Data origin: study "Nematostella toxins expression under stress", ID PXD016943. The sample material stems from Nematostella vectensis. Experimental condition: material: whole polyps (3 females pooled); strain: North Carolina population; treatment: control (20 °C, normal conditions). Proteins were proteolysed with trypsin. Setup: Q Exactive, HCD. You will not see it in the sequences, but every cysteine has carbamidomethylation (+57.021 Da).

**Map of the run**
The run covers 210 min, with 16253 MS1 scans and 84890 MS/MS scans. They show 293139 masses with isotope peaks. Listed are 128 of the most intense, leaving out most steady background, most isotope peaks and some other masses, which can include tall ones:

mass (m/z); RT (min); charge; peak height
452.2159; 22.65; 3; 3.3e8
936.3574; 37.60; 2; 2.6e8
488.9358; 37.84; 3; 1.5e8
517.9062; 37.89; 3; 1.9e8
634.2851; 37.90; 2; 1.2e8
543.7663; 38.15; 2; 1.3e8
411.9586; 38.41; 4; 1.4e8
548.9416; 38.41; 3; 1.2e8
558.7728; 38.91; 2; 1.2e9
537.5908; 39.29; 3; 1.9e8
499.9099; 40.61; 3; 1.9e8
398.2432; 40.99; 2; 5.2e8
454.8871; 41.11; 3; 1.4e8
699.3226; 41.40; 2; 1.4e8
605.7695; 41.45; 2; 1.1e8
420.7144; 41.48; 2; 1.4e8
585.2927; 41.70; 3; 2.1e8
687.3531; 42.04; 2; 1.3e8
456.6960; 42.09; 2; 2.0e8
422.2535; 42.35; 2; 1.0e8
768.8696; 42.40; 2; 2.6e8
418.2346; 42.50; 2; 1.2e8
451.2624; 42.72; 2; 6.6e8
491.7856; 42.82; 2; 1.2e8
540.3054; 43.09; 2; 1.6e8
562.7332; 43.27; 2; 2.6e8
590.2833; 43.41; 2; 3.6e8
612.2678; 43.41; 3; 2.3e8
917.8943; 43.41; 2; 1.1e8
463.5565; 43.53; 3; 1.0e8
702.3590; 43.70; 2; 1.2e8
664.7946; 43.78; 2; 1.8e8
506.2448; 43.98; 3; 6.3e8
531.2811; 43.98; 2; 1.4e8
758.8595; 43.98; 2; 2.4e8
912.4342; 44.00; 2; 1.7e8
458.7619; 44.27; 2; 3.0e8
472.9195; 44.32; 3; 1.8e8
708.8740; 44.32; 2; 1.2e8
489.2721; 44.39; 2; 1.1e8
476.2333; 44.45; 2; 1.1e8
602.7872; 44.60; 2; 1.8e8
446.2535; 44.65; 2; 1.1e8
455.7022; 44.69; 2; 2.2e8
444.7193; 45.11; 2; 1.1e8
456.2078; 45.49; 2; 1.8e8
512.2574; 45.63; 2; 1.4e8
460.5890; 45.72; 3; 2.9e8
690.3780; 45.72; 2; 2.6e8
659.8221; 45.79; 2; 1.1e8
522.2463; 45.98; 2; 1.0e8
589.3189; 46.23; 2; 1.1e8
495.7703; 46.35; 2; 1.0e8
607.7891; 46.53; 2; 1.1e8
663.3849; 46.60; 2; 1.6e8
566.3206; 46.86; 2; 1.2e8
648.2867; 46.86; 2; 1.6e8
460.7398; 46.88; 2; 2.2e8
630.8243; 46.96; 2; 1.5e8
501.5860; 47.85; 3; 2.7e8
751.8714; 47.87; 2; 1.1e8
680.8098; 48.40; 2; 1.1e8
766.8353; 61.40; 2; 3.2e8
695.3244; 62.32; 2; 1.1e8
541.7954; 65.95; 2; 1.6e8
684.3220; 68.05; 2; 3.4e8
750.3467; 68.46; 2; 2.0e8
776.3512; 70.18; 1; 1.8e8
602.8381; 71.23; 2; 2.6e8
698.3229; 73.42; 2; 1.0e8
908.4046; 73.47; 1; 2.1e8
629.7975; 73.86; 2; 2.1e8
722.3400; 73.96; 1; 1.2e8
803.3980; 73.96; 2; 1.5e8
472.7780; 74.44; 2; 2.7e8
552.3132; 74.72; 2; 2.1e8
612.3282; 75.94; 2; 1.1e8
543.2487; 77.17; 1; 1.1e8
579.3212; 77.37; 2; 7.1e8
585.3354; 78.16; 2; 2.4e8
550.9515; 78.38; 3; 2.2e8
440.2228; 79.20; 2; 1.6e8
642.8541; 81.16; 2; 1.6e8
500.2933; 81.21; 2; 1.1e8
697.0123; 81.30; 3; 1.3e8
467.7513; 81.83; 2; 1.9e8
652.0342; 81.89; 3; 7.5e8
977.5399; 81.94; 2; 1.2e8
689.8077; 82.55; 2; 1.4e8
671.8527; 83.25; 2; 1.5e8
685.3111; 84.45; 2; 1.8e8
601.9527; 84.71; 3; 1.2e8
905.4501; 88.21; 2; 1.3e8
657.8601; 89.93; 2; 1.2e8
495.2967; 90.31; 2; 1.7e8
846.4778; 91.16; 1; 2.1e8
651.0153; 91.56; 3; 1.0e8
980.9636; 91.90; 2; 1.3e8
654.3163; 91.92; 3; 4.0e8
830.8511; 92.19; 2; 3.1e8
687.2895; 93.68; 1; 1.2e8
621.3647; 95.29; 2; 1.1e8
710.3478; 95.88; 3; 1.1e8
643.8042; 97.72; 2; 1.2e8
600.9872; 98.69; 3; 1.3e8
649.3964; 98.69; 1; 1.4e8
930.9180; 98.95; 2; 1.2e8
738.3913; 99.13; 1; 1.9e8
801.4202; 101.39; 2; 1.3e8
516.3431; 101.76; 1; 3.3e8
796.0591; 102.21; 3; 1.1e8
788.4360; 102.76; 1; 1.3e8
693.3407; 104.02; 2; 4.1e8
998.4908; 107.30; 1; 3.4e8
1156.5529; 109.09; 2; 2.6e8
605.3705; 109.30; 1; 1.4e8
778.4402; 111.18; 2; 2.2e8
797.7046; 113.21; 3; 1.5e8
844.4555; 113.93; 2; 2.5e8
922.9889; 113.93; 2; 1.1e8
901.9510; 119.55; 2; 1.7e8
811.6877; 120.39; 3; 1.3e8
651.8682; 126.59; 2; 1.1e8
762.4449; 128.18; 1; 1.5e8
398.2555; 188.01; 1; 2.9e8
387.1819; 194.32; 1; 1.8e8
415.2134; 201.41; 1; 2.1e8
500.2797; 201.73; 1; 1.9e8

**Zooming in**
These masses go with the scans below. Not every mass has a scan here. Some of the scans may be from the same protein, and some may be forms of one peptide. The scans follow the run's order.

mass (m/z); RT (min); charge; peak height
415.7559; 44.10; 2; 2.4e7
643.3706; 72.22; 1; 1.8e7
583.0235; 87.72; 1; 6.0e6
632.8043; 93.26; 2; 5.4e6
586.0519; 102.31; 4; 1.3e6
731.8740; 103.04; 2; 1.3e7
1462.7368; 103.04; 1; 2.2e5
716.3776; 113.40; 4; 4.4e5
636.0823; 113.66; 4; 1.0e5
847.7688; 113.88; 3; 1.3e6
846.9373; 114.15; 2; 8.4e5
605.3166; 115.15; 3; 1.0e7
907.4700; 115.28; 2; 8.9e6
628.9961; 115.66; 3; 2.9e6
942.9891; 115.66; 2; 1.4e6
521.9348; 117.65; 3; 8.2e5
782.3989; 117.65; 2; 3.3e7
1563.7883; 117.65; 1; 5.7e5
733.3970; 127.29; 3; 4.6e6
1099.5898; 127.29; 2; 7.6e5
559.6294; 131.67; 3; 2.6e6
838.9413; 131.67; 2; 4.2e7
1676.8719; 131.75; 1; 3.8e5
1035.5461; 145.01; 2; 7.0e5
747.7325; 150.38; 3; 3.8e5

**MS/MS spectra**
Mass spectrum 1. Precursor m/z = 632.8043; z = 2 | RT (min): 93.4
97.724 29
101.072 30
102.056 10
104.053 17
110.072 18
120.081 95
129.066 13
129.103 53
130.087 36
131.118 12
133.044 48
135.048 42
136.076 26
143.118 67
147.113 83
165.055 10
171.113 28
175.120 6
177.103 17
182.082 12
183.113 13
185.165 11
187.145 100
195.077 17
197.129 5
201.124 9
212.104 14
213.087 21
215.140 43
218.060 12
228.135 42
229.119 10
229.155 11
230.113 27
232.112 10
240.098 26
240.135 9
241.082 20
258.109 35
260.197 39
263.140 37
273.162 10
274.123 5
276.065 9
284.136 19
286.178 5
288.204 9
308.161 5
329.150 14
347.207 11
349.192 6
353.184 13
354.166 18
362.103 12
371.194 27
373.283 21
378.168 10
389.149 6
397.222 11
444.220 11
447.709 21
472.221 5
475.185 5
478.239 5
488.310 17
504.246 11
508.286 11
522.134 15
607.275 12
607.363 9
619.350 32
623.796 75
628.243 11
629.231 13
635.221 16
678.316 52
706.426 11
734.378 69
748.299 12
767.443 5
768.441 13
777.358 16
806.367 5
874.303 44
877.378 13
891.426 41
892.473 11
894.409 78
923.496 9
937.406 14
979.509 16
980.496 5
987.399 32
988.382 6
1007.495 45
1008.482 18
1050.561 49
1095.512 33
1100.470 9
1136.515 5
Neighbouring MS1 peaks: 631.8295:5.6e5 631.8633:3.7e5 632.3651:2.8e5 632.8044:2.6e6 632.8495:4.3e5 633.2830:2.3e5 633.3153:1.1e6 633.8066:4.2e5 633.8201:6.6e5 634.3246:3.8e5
Peak labels:
101.07,a1
102.06,imm. E
104.05,imm. M
129.10,y1-18
130.09,y1-17
133.04,imm. C(cam)
147.11,y1
230.11,a2
240.10,b2-18
241.08,b2-17
258.11,b2
260.20,y2
353.18,b3-18
354.17,b3-17
362.10,int. DMD
371.19,b3
373.28,y3
389.15,int. LCD
447.71,y7(2+)
475.19,int. DMDL
488.31,y4
504.25,y8(2+)
522.13,int. CDMD
619.35,y5
623.80,precursor-18(2+)
628.24,b5-18
629.23,b5-17
734.38,y6
874.30,b7-18
877.38,y7-17
894.41,y7
987.40,b8-18
988.38,b8-17
1007.50,y8
1100.47,b9-18
Possible identities:
1. QELCDMDLLK	confident

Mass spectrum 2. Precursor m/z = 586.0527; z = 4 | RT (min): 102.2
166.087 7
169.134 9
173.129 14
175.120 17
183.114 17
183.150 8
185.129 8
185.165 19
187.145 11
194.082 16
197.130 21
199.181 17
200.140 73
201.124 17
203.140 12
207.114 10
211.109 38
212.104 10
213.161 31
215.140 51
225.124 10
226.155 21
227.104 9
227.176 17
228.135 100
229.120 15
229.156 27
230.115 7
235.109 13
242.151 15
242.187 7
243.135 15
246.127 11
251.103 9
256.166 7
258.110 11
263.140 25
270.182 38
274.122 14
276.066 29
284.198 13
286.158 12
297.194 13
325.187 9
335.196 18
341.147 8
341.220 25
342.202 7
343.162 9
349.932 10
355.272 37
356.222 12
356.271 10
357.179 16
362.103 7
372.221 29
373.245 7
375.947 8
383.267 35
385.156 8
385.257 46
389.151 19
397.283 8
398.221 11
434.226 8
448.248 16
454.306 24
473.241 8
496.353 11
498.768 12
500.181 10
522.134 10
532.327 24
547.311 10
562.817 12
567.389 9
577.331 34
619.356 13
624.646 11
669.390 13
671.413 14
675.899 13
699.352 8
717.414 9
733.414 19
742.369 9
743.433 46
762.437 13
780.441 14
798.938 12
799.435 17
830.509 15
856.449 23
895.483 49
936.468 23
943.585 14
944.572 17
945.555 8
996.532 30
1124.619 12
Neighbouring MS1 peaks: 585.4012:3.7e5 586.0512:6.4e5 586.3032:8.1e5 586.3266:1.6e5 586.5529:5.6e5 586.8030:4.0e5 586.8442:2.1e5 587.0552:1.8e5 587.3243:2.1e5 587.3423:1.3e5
Peak labels:
175.12,y1
200.14,a2
211.11,b2-17
228.14,b2
335.20,y5(2+)
342.20,int. DLL
355.27,int. LLK
357.18,b3
362.10,int. DMD
385.26,y3
389.15,int. LCD
448.25,y7(2+)
498.77,y8(2+)
522.13,int. CDMD
532.33,y4
562.82,y9(2+)
619.36,y10(2+)
624.65,y15(3+)
669.39,y5
675.90,y11(2+)
733.41,y12(2+)
798.94,y13(2+)
799.44,y13(2+) iso1
856.45,y14(2+)
895.48,y7
936.47,y15(2+)
996.53,y8
1124.62,y9
Possible identities:
1. VQELCDMDLLKTPEHFPIR	confident

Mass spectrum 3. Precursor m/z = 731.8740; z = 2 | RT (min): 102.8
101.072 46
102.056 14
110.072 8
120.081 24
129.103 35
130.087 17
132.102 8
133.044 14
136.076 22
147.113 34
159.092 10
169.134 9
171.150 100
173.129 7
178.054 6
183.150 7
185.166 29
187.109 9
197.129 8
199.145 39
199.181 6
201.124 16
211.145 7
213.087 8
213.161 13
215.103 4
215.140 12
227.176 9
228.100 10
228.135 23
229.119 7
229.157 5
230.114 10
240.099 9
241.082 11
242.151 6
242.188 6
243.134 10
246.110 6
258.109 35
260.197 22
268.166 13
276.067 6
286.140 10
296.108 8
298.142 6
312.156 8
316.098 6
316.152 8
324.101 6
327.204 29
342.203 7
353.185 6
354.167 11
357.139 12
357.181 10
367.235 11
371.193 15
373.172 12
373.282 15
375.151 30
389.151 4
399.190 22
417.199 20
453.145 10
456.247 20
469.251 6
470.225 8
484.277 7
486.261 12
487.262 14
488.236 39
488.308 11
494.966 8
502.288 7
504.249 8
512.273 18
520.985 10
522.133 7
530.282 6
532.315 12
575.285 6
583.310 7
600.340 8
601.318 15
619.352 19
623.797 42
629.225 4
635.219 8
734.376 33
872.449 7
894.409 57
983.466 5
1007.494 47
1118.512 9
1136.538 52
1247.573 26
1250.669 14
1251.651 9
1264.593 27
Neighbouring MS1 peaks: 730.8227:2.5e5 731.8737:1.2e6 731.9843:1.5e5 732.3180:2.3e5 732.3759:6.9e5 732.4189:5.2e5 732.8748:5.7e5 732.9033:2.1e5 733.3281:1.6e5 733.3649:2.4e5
Against scan 1, the neutral mass is about 198.14 Da heavier. The peaks in common include scan 1's y2, y3, y4, y5, y6, y7, y8 and y8(2+). Shifted by that mass: that scan's b2 to 456.25 (b4 here).
Peak labels:
101.07,imm. Q
102.06,imm. E
129.10,y1-18
130.09,y1-17
133.04,imm. C(cam)
147.11,y1
171.15,a2
199.15,b2
242.19,y2-18
260.20,y2
327.20,b3
342.20,int. DLL
353.19,int. QEL-18
357.18,int. VQE
371.19,int. QEL
373.28,y3
389.15,int. LCD
456.25,b4
488.31,y4
504.25,y8(2+)
522.13,int. CDMD
619.35,y5
623.80,y10-18(2+)
734.38,y6
894.41,y7
1007.49,y8
1136.54,y9
1247.57,y10-17
1264.59,y10
Possible identities:
1. VVQELCDMDLLK	confident

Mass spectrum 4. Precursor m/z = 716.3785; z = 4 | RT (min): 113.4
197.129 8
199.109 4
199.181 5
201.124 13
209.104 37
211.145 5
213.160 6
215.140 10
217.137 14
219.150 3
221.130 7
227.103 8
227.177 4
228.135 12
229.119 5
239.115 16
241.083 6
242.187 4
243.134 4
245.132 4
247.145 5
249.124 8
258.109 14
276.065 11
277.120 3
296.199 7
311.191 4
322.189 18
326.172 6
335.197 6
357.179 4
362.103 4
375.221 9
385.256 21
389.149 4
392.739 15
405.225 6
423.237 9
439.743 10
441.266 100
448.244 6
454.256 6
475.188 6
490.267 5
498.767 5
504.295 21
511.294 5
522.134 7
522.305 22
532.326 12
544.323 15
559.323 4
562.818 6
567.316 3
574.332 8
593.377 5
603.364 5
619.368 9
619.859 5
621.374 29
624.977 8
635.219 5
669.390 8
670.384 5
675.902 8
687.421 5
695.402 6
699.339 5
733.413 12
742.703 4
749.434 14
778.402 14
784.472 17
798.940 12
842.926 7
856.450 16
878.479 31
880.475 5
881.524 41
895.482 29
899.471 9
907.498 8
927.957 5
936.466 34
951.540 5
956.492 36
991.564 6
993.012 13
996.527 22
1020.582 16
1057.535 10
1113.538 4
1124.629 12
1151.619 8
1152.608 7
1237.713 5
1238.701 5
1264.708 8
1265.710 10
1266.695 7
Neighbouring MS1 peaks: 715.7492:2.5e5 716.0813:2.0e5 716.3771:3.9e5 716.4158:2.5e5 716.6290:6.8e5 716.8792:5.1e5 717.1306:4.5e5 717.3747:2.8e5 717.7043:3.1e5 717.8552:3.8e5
Compared with scan 2, the neutral mass is about 521.30 Da heavier. Shared peaks include that scan's y8(2+), y9, y9(2+), y11(2+), y12(2+), y13(2+), y14(2+) and y15(2+). Moved by the same mass: that scan's b2 to 749.43 (b7 here), b3 to 878.48 (b8 here).
Peak labels:
197.13,int. LT-18
199.11,int. TP
199.18,int. LL-28
201.12,int. TV
209.10,b2
211.15,int. PI
215.14,int. LT
227.10,int. PE
227.18,int. LL
228.14,int. VQ
229.12,int. DL
242.19,int. LK
243.13,int. EL
245.13,int. FP
258.11,int. QE
276.07,int. CD
311.19,b6(2+)
322.19,b3
335.20,y5(2+)
357.18,int. VQE
362.10,int. DMD
375.22,b7(2+)
385.26,y3
389.15,int. LCD
405.23,b4-18
423.24,b4
439.74,b8(2+)
448.24,y7(2+)
475.19,int. DMDL
498.77,y8(2+)
504.30,b5-18
522.13,int. CDMD
522.31,b5
532.33,y4
562.82,y9(2+)
593.38,a6
603.36,b6-18
621.37,b6
669.39,y5
675.90,y11(2+)
699.34,b12(2+)
733.41,y12(2+)
749.43,b7
798.94,y13(2+)
856.45,y14(2+)
878.48,b8
895.48,y7
927.96,y15-17(2+)
936.47,y15(2+)
991.56,b9
993.01,y16(2+)
996.53,y8
1057.54,y17(2+)
1124.63,y9
1237.71,y10
Possible identities:
1. AHLTVVQELCDMDLLKTPEHFPIR	confident

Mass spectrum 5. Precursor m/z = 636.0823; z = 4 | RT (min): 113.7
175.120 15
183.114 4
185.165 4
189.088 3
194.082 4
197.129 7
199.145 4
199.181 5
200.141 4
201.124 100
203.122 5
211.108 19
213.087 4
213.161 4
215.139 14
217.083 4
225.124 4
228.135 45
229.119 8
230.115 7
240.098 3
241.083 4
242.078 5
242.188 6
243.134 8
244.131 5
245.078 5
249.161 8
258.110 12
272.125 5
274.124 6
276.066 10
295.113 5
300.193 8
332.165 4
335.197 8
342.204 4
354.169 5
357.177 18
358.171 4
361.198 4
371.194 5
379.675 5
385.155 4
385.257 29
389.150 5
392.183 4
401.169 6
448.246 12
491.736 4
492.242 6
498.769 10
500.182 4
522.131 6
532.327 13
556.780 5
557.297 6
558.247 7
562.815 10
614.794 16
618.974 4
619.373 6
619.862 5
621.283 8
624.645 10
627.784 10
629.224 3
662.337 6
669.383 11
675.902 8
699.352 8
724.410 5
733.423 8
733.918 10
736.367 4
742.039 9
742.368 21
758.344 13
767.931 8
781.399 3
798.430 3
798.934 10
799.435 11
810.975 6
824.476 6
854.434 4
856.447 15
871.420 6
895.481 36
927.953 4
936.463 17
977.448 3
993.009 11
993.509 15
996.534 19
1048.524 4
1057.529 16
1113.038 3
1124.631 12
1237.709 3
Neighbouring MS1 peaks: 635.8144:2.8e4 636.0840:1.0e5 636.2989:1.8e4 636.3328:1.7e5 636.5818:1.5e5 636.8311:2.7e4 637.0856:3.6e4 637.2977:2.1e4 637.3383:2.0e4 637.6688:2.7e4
Against scan 2, this peptide measures about 200.12 Da heavier. Recurring here: scan 2's y9, y9(2+), y11(2+), y12(2+), y13(2+), y14(2+), y15(2+) and y15(3+). Shifted by that mass: that scan's b3 to 557.30 (b5 here).
Peak labels:
175.12,y1
183.11,b2-18
199.15,int. VV
200.14,int. VQ-28
201.12,b2
215.14,int. EL-28
225.12,int. EL-18
228.14,int. VQ
229.12,int. DL
230.12,int. QE-28
240.10,int. QE-18
242.19,int. LK
243.13,int. EL
258.11,int. QE
274.12,int. LC
276.07,int. CD
300.19,b3
335.20,y5(2+)
342.20,int. DLL
357.18,int. VQE
371.19,int. QEL
385.26,y3
389.15,int. LCD
448.25,y7(2+)
498.77,y8(2+)
522.13,int. CDMD
532.33,y4
557.30,b5
562.82,y9(2+)
624.65,y15(3+)
662.34,y16(3+)
669.38,y5
675.90,y11(2+)
724.41,y12-18(2+)
733.42,y12(2+)
781.40,y6-17
798.43,y6
798.93,y13(2+)
799.44,y13(2+) iso1
856.45,y14(2+)
895.48,y7
927.95,b16-18(2+)
936.46,y15(2+)
993.01,y16(2+)
993.51,y16(2+) iso1
996.53,y8
1048.52,y17-18(2+)
1057.53,y17(2+)
1113.04,y18-17(2+)
1124.63,y9
1237.71,y10
Possible identities:
1. TVVQELCDMDLLKTPEHFPIR	confident

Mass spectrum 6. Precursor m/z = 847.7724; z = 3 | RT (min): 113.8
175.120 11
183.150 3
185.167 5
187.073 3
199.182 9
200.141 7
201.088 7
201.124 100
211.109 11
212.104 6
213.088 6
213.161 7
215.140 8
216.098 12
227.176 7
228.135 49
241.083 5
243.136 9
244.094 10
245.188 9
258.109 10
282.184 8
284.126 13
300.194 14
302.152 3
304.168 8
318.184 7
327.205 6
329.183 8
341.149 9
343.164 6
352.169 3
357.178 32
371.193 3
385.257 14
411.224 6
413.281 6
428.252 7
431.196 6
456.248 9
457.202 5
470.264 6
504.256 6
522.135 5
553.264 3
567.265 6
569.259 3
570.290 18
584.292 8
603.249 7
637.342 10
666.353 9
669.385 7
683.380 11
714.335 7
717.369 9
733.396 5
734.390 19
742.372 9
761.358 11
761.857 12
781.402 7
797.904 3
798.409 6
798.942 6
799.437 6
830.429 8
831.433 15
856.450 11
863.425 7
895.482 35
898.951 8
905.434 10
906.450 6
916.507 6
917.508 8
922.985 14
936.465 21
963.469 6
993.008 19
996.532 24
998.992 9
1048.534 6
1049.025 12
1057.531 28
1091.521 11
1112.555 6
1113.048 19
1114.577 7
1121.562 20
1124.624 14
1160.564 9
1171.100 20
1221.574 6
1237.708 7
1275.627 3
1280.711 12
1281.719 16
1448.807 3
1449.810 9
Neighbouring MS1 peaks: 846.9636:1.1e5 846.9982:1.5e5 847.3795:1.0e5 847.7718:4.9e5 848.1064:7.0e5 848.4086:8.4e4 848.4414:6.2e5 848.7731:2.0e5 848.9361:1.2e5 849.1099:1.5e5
Same neutral mass as scan 5, at another charge and at about the same time. The peaks in common include that scan's y8, y9, y10, y13(2+), y14(2+), y15(2+), y16(2+) and y17(2+).
Peak labels:
175.12,y1
201.12,b2
282.18,b3-18
300.19,b3
327.21,int. VVQ
357.18,int. VQE
371.19,int. QEL
385.26,y3
411.22,b4-17
428.25,b4
456.25,int. VVQE
470.26,int. VQEL
522.14,int. CDMD
669.39,y5
781.40,y6-17
798.94,y13(2+)
799.44,y13(2+) iso1
856.45,y14(2+)
895.48,y7
936.47,y15(2+)
993.01,y16(2+)
996.53,y8
1048.53,y17-18(2+)
1049.03,y17-17(2+)
1057.53,y17(2+)
1112.56,y18-18(2+)
1113.05,y18-17(2+)
1121.56,y18(2+)
1124.62,y9
1171.10,y19(2+)
1237.71,y10
1448.81,y12-17
Possible identities:
1. TVVQELCDMDLLKTPEHFPIR	confident

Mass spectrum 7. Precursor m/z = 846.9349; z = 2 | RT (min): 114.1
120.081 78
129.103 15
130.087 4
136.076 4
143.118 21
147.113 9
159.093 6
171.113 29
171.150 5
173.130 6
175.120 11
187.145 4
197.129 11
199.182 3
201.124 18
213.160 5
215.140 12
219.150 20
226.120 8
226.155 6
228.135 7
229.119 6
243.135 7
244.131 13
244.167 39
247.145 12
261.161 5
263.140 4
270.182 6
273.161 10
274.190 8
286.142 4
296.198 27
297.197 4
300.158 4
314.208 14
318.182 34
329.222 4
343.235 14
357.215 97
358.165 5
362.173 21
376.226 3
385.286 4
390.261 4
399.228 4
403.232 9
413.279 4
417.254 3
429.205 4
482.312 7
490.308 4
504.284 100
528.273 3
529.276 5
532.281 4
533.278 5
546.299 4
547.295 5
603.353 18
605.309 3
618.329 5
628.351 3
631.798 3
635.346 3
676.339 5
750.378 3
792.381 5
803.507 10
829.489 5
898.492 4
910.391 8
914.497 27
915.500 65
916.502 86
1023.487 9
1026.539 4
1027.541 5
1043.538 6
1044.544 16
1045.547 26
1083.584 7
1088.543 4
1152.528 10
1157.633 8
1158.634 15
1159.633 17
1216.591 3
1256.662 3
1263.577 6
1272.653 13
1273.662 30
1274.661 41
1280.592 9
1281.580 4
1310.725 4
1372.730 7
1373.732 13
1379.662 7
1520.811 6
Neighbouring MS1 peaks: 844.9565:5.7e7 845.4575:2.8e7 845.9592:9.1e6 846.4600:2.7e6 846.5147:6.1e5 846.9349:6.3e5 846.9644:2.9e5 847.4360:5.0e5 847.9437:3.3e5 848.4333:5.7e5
Peak labels:
129.10,y1-18
130.09,y1-17
147.11,y1
187.15,a2
197.13,b2-18
215.14,b2
296.20,b3-18
314.21,b3
413.28,b4
631.80,y10-18(2+)
635.35,y5
750.38,y6
1023.49,y8
1152.53,y9
1216.59,y10-64
1263.58,y10-17
1280.59,y10
1379.66,y11
Possible identities:
1. LTVVQELCDM(ox)DLLK	fairly confident

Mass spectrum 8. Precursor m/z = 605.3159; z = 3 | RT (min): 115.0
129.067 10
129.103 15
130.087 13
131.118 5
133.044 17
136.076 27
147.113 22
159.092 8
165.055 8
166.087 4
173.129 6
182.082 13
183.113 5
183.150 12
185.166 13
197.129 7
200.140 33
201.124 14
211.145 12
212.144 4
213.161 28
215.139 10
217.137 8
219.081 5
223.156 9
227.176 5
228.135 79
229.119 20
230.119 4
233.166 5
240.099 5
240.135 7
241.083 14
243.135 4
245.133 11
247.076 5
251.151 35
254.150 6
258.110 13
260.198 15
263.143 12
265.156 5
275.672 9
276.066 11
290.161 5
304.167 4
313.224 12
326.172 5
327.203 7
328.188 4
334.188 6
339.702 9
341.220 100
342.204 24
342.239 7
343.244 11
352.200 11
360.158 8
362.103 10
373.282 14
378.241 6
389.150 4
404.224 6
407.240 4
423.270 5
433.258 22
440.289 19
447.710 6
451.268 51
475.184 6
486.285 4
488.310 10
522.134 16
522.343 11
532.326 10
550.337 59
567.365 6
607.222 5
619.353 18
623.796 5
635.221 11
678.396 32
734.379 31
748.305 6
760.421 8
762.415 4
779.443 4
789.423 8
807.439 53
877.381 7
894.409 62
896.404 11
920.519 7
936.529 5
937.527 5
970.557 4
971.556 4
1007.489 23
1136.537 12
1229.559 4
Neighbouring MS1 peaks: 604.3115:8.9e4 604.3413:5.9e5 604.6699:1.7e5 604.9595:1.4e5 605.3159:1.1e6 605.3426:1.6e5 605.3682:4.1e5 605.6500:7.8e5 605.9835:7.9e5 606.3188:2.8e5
Against scan 3, the neutral mass is about 351.19 Da heavier. Shared peaks include scan 3's y2, y3, y4, y5, y6, y7, y8 and y9. Shifted by that mass: scan 3's b2 to 550.34 (b5 here), b3 to 678.40 (b6 here), b4 to 807.44 (b7 here).
Peak labels:
129.10,y1-18
130.09,y1-17
133.04,imm. C(cam)
147.11,y1
173.13,int. TV-28
183.11,int. TV-18
197.13,int. LT-18
200.14,int. VQ-28
201.12,int. TV
215.14,int. LT
219.08,int. DM-28
223.16,a2
227.18,int. LL
228.14,int. VQ
229.12,int. DL
240.10,int. QE-18
243.14,int. EL
247.08,int. DM
251.15,b2
258.11,int. QE
260.20,y2
275.67,b5(2+)
276.07,int. CD
327.20,int. VVQ
334.19,b3-18
339.70,b6(2+)
342.20,int. DLL
352.20,b3
360.16,int. MDL
362.10,int. DMD
373.28,y3
389.15,int. LCD
404.22,b7(2+)
423.27,a4
433.26,b4-18
447.71,y7(2+)
451.27,b4
475.18,int. DMDL
488.31,y4
522.13,int. CDMD
522.34,a5
532.33,b5-18
550.34,b5
619.35,y5
623.80,y10-18(2+)
678.40,b6
734.38,y6
779.44,a7
789.42,b7-18
807.44,b7
877.38,y7-17
894.41,y7
920.52,b8
1007.49,y8
1136.54,y9
Possible identities:
1. HLTVVQELCDMDLLK	confident

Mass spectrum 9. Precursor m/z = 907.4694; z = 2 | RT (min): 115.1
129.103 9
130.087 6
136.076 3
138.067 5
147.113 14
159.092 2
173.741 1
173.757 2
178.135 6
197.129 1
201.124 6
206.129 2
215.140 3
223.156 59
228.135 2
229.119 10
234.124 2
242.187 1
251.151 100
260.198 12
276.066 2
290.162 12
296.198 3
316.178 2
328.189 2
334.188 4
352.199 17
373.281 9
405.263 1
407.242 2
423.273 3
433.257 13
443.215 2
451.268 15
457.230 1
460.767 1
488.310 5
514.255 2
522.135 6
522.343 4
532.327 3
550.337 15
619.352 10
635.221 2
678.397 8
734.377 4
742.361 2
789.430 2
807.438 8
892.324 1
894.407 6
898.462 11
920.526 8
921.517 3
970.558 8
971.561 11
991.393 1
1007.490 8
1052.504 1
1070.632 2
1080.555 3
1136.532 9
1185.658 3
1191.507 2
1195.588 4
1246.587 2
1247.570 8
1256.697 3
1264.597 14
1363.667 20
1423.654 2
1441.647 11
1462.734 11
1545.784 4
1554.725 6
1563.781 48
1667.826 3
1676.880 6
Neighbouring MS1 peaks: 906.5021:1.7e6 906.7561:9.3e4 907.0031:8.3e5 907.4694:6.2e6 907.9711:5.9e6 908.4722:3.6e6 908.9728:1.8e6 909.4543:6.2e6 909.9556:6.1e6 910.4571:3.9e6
The same neutral mass as scan 8, at another charge and at about the same time. Recurring here: that scan's y2, y3, y4, y5, y6, y7, y8 and y9.
Peak labels:
129.10,y1-18
130.09,y1-17
147.11,y1
197.13,int. LT-18
201.12,int. TV
215.14,int. LT
223.16,a2
228.14,int. VQ
229.12,int. DL
242.19,y2-18
251.15,b2
260.20,y2
276.07,int. CD
334.19,b3-18
352.20,b3
373.28,y3
423.27,a4
433.26,b4-18
451.27,b4
460.77,b8(2+)
488.31,y4
522.14,int. CDMD
522.34,a5
532.33,b5-18
550.34,b5
619.35,y5
678.40,b6
734.38,y6
789.43,b7-18
807.44,b7
894.41,y7
898.46,precursor-18(2+)
920.53,b8
1007.49,y8
1080.56,b9
1136.53,y9
1195.59,b10
1246.59,y10-18
1247.57,y10-17
1264.60,y10
1363.67,y11
1423.65,b12-18
1441.65,b12
1462.73,y12
1545.78,y13-18
1554.73,b13
1563.78,y13
1667.83,b14
1676.88,y14
Possible identities:
1. HLTVVQELCDMDLLK	confident

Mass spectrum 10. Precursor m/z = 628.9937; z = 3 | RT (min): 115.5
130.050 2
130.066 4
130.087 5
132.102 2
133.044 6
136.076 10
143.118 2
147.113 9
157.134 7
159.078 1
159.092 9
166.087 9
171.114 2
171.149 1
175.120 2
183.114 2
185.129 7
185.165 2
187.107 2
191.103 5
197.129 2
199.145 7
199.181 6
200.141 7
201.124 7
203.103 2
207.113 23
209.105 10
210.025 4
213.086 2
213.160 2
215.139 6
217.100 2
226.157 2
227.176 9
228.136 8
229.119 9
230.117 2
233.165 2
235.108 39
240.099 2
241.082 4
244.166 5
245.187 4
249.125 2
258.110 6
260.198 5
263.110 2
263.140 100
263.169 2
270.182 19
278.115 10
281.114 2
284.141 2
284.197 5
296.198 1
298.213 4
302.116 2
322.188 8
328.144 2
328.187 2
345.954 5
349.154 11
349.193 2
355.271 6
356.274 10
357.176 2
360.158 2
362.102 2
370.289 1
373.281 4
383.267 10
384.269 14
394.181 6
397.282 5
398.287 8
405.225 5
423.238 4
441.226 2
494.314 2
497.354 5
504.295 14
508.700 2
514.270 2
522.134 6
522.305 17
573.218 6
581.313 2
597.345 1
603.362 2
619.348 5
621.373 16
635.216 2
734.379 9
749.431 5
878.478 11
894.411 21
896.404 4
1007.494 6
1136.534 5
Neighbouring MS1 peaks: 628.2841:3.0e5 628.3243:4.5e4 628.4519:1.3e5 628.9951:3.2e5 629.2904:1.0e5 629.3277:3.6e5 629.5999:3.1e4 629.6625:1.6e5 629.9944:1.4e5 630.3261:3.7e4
Relative to scan 8, the neutral mass is about 71.03 Da heavier. Recurring here: scan 8's y1, y2, y3, y5, y6, y7, y8 and y9. Shifted by that mass: that scan's b2 to 322.19 (b3 here), b3 to 423.24 (b4 here), b4 to 522.31 (b5 here), b5 to 621.37 (b6 here), b6 to 749.43 (b7 here).
Peak labels:
130.09,y1-17
133.04,imm. C(cam)
147.11,y1
209.11,b2
260.20,y2
322.19,b3
355.27,y3-18
357.18,int. VQE
360.16,int. MDL
362.10,int. DMD
373.28,y3
405.23,b4-18
423.24,b4
494.31,a5
504.30,b5-18
522.13,int. CDMD
522.31,b5
603.36,b6-18
619.35,y5
621.37,b6
734.38,y6
749.43,b7
878.48,b8
894.41,y7
1007.49,y8
1136.53,y9
Possible identities:
1. AHLTVVQELCDMDLLK	confident

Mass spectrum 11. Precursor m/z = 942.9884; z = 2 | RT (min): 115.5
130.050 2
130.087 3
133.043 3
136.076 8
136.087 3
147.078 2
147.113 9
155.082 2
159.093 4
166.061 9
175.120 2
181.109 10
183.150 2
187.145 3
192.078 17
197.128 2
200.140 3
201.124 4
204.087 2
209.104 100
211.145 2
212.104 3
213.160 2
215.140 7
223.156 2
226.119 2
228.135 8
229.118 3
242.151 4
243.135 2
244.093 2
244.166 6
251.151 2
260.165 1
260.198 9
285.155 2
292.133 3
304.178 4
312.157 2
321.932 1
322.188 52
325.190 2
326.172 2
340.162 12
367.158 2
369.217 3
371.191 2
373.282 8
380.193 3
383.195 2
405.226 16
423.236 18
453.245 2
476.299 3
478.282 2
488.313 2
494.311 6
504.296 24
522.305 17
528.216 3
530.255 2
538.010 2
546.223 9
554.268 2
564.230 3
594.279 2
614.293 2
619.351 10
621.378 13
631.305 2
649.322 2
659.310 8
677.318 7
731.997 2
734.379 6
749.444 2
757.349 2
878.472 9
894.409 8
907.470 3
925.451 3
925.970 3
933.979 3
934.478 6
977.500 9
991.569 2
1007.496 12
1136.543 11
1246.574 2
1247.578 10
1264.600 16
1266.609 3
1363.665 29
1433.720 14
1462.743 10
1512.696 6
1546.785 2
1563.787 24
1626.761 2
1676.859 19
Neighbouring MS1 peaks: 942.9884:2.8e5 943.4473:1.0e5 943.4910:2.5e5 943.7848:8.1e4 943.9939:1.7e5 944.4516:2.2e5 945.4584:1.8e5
Same neutral mass as scan 10, at another charge and at about the same time. The peaks in common include scan 10's y1, y2, y3, y5, y6, y7, y8 and y9.
Peak labels:
130.09,y1-17
133.04,imm. C(cam)
147.11,y1
181.11,a2
187.15,int. LT-28
197.13,int. LT-18
200.14,int. VQ-28
201.12,int. TV
209.10,b2
215.14,int. LT
223.16,int. HL-28
228.14,int. VQ
229.12,int. DL
243.14,int. EL
251.15,int. HL
260.20,y2
304.18,b3-18
322.19,b3
373.28,y3
405.23,b4-18
423.24,b4
488.31,y4
494.31,a5
504.30,b5-18
522.31,b5
619.35,y5
621.38,b6
734.38,y6
749.44,b7
878.47,b8
894.41,y7
907.47,y15(2+)
933.98,precursor-18(2+)
934.48,precursor-17(2+)
991.57,b9
1007.50,y8
1136.54,y9
1246.57,y10-18
1247.58,y10-17
1264.60,y10
1266.61,b11
1363.67,y11
1462.74,y12
1512.70,b13
1563.79,y13
1676.86,y14
Possible identities:
1. AHLTVVQELCDMDLLK	confident

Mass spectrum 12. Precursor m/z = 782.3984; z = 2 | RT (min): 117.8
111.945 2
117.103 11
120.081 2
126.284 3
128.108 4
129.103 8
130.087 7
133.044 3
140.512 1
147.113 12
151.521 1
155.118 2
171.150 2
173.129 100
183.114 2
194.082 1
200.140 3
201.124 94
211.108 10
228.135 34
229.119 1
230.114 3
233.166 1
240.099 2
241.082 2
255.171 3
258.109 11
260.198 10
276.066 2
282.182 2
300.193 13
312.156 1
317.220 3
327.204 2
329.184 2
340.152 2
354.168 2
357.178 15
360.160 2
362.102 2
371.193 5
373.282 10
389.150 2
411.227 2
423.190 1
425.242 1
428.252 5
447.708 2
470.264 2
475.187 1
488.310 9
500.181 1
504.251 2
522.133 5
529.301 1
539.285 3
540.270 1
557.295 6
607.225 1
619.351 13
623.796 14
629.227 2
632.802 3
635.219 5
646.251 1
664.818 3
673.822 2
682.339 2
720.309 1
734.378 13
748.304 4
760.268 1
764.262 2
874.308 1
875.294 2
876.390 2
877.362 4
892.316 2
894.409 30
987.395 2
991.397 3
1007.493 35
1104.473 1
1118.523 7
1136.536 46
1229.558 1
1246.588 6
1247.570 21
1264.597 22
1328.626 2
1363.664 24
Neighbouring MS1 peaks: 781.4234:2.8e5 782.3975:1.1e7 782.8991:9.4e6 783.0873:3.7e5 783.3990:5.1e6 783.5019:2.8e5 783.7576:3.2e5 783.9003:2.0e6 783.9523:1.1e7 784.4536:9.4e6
Relative to scan 3, the neutral mass is about 101.05 Da heavier. Recurring here: that scan's y4, y5, y6, y7, y8, y8(2+), y9 and y10. Shifted by that mass: scan 3's b2 to 300.19 (b3 here), b3 to 428.25 (b4 here), b4 to 557.30 (b5 here).
Peak labels:
129.10,y1-18
130.09,y1-17
133.04,imm. C(cam)
147.11,y1
173.13,a2
183.11,b2-18
200.14,int. VQ-28
201.12,b2
228.14,int. VQ
229.12,int. DL
230.11,int. QE-28
240.10,int. QE-18
258.11,int. QE
260.20,y2
276.07,int. CD
282.18,b3-18
300.19,b3
327.20,int. VVQ
357.18,int. VQE
360.16,int. MDL
362.10,int. DMD
371.19,int. QEL
373.28,y3
389.15,int. LCD
411.23,b4-17
428.25,b4
447.71,y7(2+)
470.26,int. VQEL
475.19,int. DMDL
488.31,y4
504.25,y8(2+)
522.13,int. CDMD
529.30,a5
539.29,b5-18
540.27,b5-17
557.30,b5
619.35,y5
623.80,y10-18(2+)
632.80,y10(2+)
673.82,y11-17(2+)
682.34,y11(2+)
734.38,y6
876.39,y7-18
894.41,y7
1007.49,y8
1118.52,y9-18
1136.54,y9
1246.59,y10-18
1247.57,y10-17
1264.60,y10
1363.66,y11
Possible identities:
1. TVVQELCDMDLLK	confident

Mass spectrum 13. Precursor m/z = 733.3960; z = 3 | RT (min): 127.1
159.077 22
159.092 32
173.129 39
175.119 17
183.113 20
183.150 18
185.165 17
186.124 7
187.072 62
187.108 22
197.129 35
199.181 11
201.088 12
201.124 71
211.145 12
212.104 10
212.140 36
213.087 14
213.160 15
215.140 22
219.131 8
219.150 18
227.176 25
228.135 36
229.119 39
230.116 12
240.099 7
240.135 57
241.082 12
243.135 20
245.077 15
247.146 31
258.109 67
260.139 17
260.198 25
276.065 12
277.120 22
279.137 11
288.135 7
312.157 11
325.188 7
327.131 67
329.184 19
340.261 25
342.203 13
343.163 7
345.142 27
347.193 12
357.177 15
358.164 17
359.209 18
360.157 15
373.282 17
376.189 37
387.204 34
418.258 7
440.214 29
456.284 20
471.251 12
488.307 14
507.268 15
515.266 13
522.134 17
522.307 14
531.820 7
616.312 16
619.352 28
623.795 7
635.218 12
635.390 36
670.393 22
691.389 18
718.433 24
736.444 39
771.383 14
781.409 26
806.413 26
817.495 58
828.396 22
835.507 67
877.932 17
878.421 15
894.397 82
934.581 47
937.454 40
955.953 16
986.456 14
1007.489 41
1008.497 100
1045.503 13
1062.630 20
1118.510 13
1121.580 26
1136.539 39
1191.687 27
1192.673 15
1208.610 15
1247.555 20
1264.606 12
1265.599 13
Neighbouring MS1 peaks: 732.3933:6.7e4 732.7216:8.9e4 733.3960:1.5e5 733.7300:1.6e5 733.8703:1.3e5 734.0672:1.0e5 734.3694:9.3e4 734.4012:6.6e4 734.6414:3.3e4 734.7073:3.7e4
Relative to scan 11, the neutral mass is about 313.20 Da heavier. The peaks in common include scan 11's y2, y3, y4, y5, y8, y9 and y10. Moved by the same mass: that scan's b2 to 522.31 (b5 here), b3 to 635.39 (b6 here), b4 to 736.44 (b7 here), b5 to 835.51 (b8 here), b6 to 934.58 (b9 here).
Peak labels:
173.13,a2
183.11,b2-18
201.12,b2
260.20,y2
342.20,int. DLL
357.18,int. VQE
373.28,y3
418.26,b8(2+)
488.31,y4
522.13,int. CDMD
522.31,b5
531.82,b10(2+)
619.35,y5
623.80,y10-18(2+)
635.39,b6
718.43,b7-18
736.44,b7
781.41,b14-18(2+)
817.50,b8-18
835.51,b8
934.58,b9
1007.49,y8
1062.63,b10
1136.54,y9
1191.69,b11
1247.56,y10-17
1264.61,y10
1265.60,y10 iso1
Possible identities:
1. VTLAHLTVVQELCDMDLLK	confident

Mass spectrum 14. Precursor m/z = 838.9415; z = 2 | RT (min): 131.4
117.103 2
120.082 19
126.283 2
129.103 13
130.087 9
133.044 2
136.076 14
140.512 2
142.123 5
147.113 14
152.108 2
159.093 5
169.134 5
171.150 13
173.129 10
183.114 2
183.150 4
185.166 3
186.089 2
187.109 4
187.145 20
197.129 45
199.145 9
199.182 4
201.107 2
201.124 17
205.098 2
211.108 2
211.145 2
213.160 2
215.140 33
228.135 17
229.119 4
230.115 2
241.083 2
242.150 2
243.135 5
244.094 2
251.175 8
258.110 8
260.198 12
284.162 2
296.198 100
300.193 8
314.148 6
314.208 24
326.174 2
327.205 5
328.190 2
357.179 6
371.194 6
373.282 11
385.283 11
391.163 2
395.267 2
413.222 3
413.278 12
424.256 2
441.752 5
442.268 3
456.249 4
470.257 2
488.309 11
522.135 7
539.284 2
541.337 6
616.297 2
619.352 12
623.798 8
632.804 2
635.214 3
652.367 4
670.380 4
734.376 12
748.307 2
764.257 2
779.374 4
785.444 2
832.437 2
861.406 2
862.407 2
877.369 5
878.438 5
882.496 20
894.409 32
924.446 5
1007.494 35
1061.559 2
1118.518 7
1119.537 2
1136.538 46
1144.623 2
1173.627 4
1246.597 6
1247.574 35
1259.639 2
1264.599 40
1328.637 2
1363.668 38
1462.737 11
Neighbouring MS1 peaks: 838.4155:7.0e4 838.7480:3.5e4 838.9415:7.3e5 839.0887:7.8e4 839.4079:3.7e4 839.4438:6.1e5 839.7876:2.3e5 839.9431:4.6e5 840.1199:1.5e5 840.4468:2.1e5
Against scan 7, the neutral mass is about 15.99 Da lighter. Shared peaks include scan 7's b2, b3, b4 and y1. Shifted by that mass: that scan's y5 to 619.35, y6 to 734.38, y8 to 1007.49, y9 to 1136.54, y10 to 1264.60.
Peak labels:
129.10,y1-18
130.09,y1-17
133.04,imm. C(cam)
147.11,y1
171.15,int. VV-28
173.13,int. TV-28
183.11,int. TV-18
187.15,a2
197.13,b2-18
199.15,int. VV
201.12,int. TV
215.14,b2
228.14,int. VQ
229.12,int. DL
230.12,int. QE-28
243.14,int. EL
258.11,int. QE
260.20,y2
296.20,b3-18
300.19,int. TVV
314.21,b3
327.21,int. VVQ
357.18,int. VQE
371.19,int. QEL
373.28,y3
385.28,a4
395.27,b4-18
413.28,b4
456.25,int. VVQE
488.31,y4
522.14,int. CDMD
541.34,b5
619.35,y5
623.80,y10-18(2+)
632.80,y10(2+)
652.37,b6-18
670.38,b6
734.38,y6
894.41,y7
1007.49,y8
1118.52,y9-18
1136.54,y9
1246.60,y10-18
1247.57,y10-17
1264.60,y10
1363.67,y11
1462.74,y12
Possible identities:
1. LTVVQELCDMDLLK	confident

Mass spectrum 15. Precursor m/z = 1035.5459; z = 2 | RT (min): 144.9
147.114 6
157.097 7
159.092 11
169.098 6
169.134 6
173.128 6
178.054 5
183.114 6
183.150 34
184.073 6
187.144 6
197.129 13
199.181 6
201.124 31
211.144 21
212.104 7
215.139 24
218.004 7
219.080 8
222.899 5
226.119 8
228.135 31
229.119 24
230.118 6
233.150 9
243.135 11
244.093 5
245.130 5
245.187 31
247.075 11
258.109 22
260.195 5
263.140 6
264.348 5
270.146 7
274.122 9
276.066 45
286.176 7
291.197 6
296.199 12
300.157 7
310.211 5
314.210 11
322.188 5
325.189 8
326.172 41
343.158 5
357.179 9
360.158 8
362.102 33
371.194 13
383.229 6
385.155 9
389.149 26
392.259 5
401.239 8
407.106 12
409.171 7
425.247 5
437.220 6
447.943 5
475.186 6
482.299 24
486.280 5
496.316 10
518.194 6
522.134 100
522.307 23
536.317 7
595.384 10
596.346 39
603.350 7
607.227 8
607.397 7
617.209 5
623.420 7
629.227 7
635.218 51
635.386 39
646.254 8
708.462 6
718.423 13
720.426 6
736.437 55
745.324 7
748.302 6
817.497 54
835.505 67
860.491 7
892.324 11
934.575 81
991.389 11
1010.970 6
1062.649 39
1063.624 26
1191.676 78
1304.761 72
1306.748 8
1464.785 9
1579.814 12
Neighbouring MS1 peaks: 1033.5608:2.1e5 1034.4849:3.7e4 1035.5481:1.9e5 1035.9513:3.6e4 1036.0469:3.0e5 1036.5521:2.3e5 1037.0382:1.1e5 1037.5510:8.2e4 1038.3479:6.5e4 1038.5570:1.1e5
Relative to scan 13, this peptide measures about 128.09 Da lighter. The peaks in common include that scan's b2, b5, b6, b7, b8, b9, b10 and b11. Moved by the same mass: that scan's y3 to 245.19 (y2 here).
Peak labels:
173.13,a2
183.11,b2-18
187.14,int. TL-28
197.13,int. TL-18
201.12,b2
215.14,int. TL
219.08,int. DM-28
228.14,int. VQ
229.12,int. DL
243.14,int. EL
245.19,y2
247.08,int. DM
258.11,int. QE
274.12,int. LC
276.07,int. CD
286.18,int. TLA
296.20,b3-18
314.21,b3
322.19,int. LAH
357.18,int. VQE
360.16,int. MDL
362.10,int. DMD
371.19,int. QEL
389.15,int. LCD
407.11,int. CDM
475.19,int. DMDL
518.19,int. ELCD
522.13,int. CDMD
522.31,b5
596.35,b11(2+)
607.40,a6
635.39,b6
718.42,b7-18
736.44,b7
748.30,y6-18
817.50,b8-18
835.51,b8
934.58,b9
1062.65,b10
1191.68,b11
1304.76,b12
1464.79,b13
1579.81,b14
Possible identities:
1. VTLAHLTVVQELCDMDLL	confident

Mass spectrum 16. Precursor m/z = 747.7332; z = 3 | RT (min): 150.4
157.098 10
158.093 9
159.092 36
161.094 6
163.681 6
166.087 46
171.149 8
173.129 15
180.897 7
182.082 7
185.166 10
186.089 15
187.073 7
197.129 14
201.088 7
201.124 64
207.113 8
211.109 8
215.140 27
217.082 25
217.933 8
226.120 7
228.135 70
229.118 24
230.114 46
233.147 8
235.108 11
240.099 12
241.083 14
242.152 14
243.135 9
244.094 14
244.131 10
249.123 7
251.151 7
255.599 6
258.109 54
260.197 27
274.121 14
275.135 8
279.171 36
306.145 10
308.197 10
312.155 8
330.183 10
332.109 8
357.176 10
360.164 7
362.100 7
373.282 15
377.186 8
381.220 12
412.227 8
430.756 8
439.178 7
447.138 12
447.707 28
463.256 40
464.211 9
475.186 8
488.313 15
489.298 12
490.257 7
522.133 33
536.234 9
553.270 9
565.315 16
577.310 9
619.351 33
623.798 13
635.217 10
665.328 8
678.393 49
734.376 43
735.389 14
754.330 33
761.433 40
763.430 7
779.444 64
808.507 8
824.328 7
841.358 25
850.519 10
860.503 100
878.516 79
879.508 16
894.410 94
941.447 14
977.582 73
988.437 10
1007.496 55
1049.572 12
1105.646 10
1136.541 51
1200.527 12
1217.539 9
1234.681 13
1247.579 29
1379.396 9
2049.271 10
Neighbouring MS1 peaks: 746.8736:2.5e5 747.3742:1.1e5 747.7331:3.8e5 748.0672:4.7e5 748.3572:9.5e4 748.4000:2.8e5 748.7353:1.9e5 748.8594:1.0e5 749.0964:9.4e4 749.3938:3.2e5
Relative to scan 13, this peptide measures about 43.01 Da heavier. Shared peaks include scan 13's y2, y3, y4, y5, y8 and y9. Moved by the same mass: scan 13's b2 to 244.13, b5 to 565.32, b6 to 678.39, b7 to 779.44, b8 to 878.52.
Peak labels:
173.13,int. TV-28
197.13,int. TL-18
201.12,int. TV
215.14,int. TL
226.12,b2-18
228.14,int. VQ
229.12,int. DL
230.11,int. QE-28
240.10,int. QE-18
243.14,int. EL
244.13,b2
251.15,int. HL
258.11,int. QE
260.20,y2
274.12,int. LC
357.18,int. VQE
360.16,int. MDL
373.28,y3
381.22,b7-18(2+)
430.76,b8-18(2+)
447.71,y7(2+)
475.19,int. DMDL
488.31,y4
489.30,b9(2+)
522.13,int. CDMD
565.32,b5
619.35,y5
623.80,y10-18(2+)
678.39,b6
734.38,y6
761.43,b7-18
779.44,b7
850.52,a8
860.50,b8-18
878.52,b8
894.41,y7
977.58,b9
1007.50,y8
1105.65,b10
1136.54,y9
1234.68,b11
1247.58,y10-17
Possible identities:
1. (carb)-VTLAHLTVVQELCDMDLLK	tentative

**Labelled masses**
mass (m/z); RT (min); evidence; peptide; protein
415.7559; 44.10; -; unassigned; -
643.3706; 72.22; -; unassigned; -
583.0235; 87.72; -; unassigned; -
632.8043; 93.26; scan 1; QELCDMDLLK; Vitellogenin (A7S177)
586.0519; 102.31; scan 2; VQELCDMDLLKTPEHFPIR; Vitellogenin (A7S177)
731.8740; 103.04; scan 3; VVQELCDMDLLK; Vitellogenin (A7S177)
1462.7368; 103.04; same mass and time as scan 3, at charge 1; VVQELCDMDLLK; Vitellogenin (A7S177)
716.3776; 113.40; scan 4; AHLTVVQELCDMDLLKTPEHFPIR; Vitellogenin (A7S177)
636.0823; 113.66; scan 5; TVVQELCDMDLLKTPEHFPIR; Vitellogenin (A7S177)
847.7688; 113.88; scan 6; TVVQELCDMDLLKTPEHFPIR; Vitellogenin (A7S177)
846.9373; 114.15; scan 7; LTVVQELCDM(ox)DLLK; Vitellogenin (A7S177)
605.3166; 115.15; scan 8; HLTVVQELCDMDLLK; Vitellogenin (A7S177)
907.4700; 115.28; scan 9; HLTVVQELCDMDLLK; Vitellogenin (A7S177)
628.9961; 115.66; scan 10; AHLTVVQELCDMDLLK; Vitellogenin (A7S177)
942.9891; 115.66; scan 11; AHLTVVQELCDMDLLK; Vitellogenin (A7S177)
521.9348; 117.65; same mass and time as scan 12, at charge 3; TVVQELCDMDLLK; Vitellogenin (A7S177)
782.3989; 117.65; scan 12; TVVQELCDMDLLK; Vitellogenin (A7S177)
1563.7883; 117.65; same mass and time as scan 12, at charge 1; TVVQELCDMDLLK; Vitellogenin (A7S177)
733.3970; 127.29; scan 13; VTLAHLTVVQELCDMDLLK; Vitellogenin (A7S177)
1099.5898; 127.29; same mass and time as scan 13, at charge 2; VTLAHLTVVQELCDMDLLK; Vitellogenin (A7S177)
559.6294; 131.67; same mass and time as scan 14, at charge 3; LTVVQELCDMDLLK; Vitellogenin (A7S177)
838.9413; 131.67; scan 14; LTVVQELCDMDLLK; Vitellogenin (A7S177)
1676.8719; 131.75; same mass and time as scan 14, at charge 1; LTVVQELCDMDLLK; Vitellogenin (A7S177)
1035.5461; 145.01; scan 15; VTLAHLTVVQELCDMDLL; Vitellogenin (A7S177)
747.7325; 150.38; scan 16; (carb)-VTLAHLTVVQELCDMDLLK (uncertain); Vitellogenin (A7S177), if the peptide is right

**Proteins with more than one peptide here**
- Scans 1, 2, 3, 4, 5, 6, 7, 8, 9, 10, 11, 12, 13, 14 and 15: 11 peptides of Vitellogenin (NEMVEDRAFT_v1g205229, A7S177). These scans cover residues 487-513 of its 1488 residues. Scan 16 may belong here too.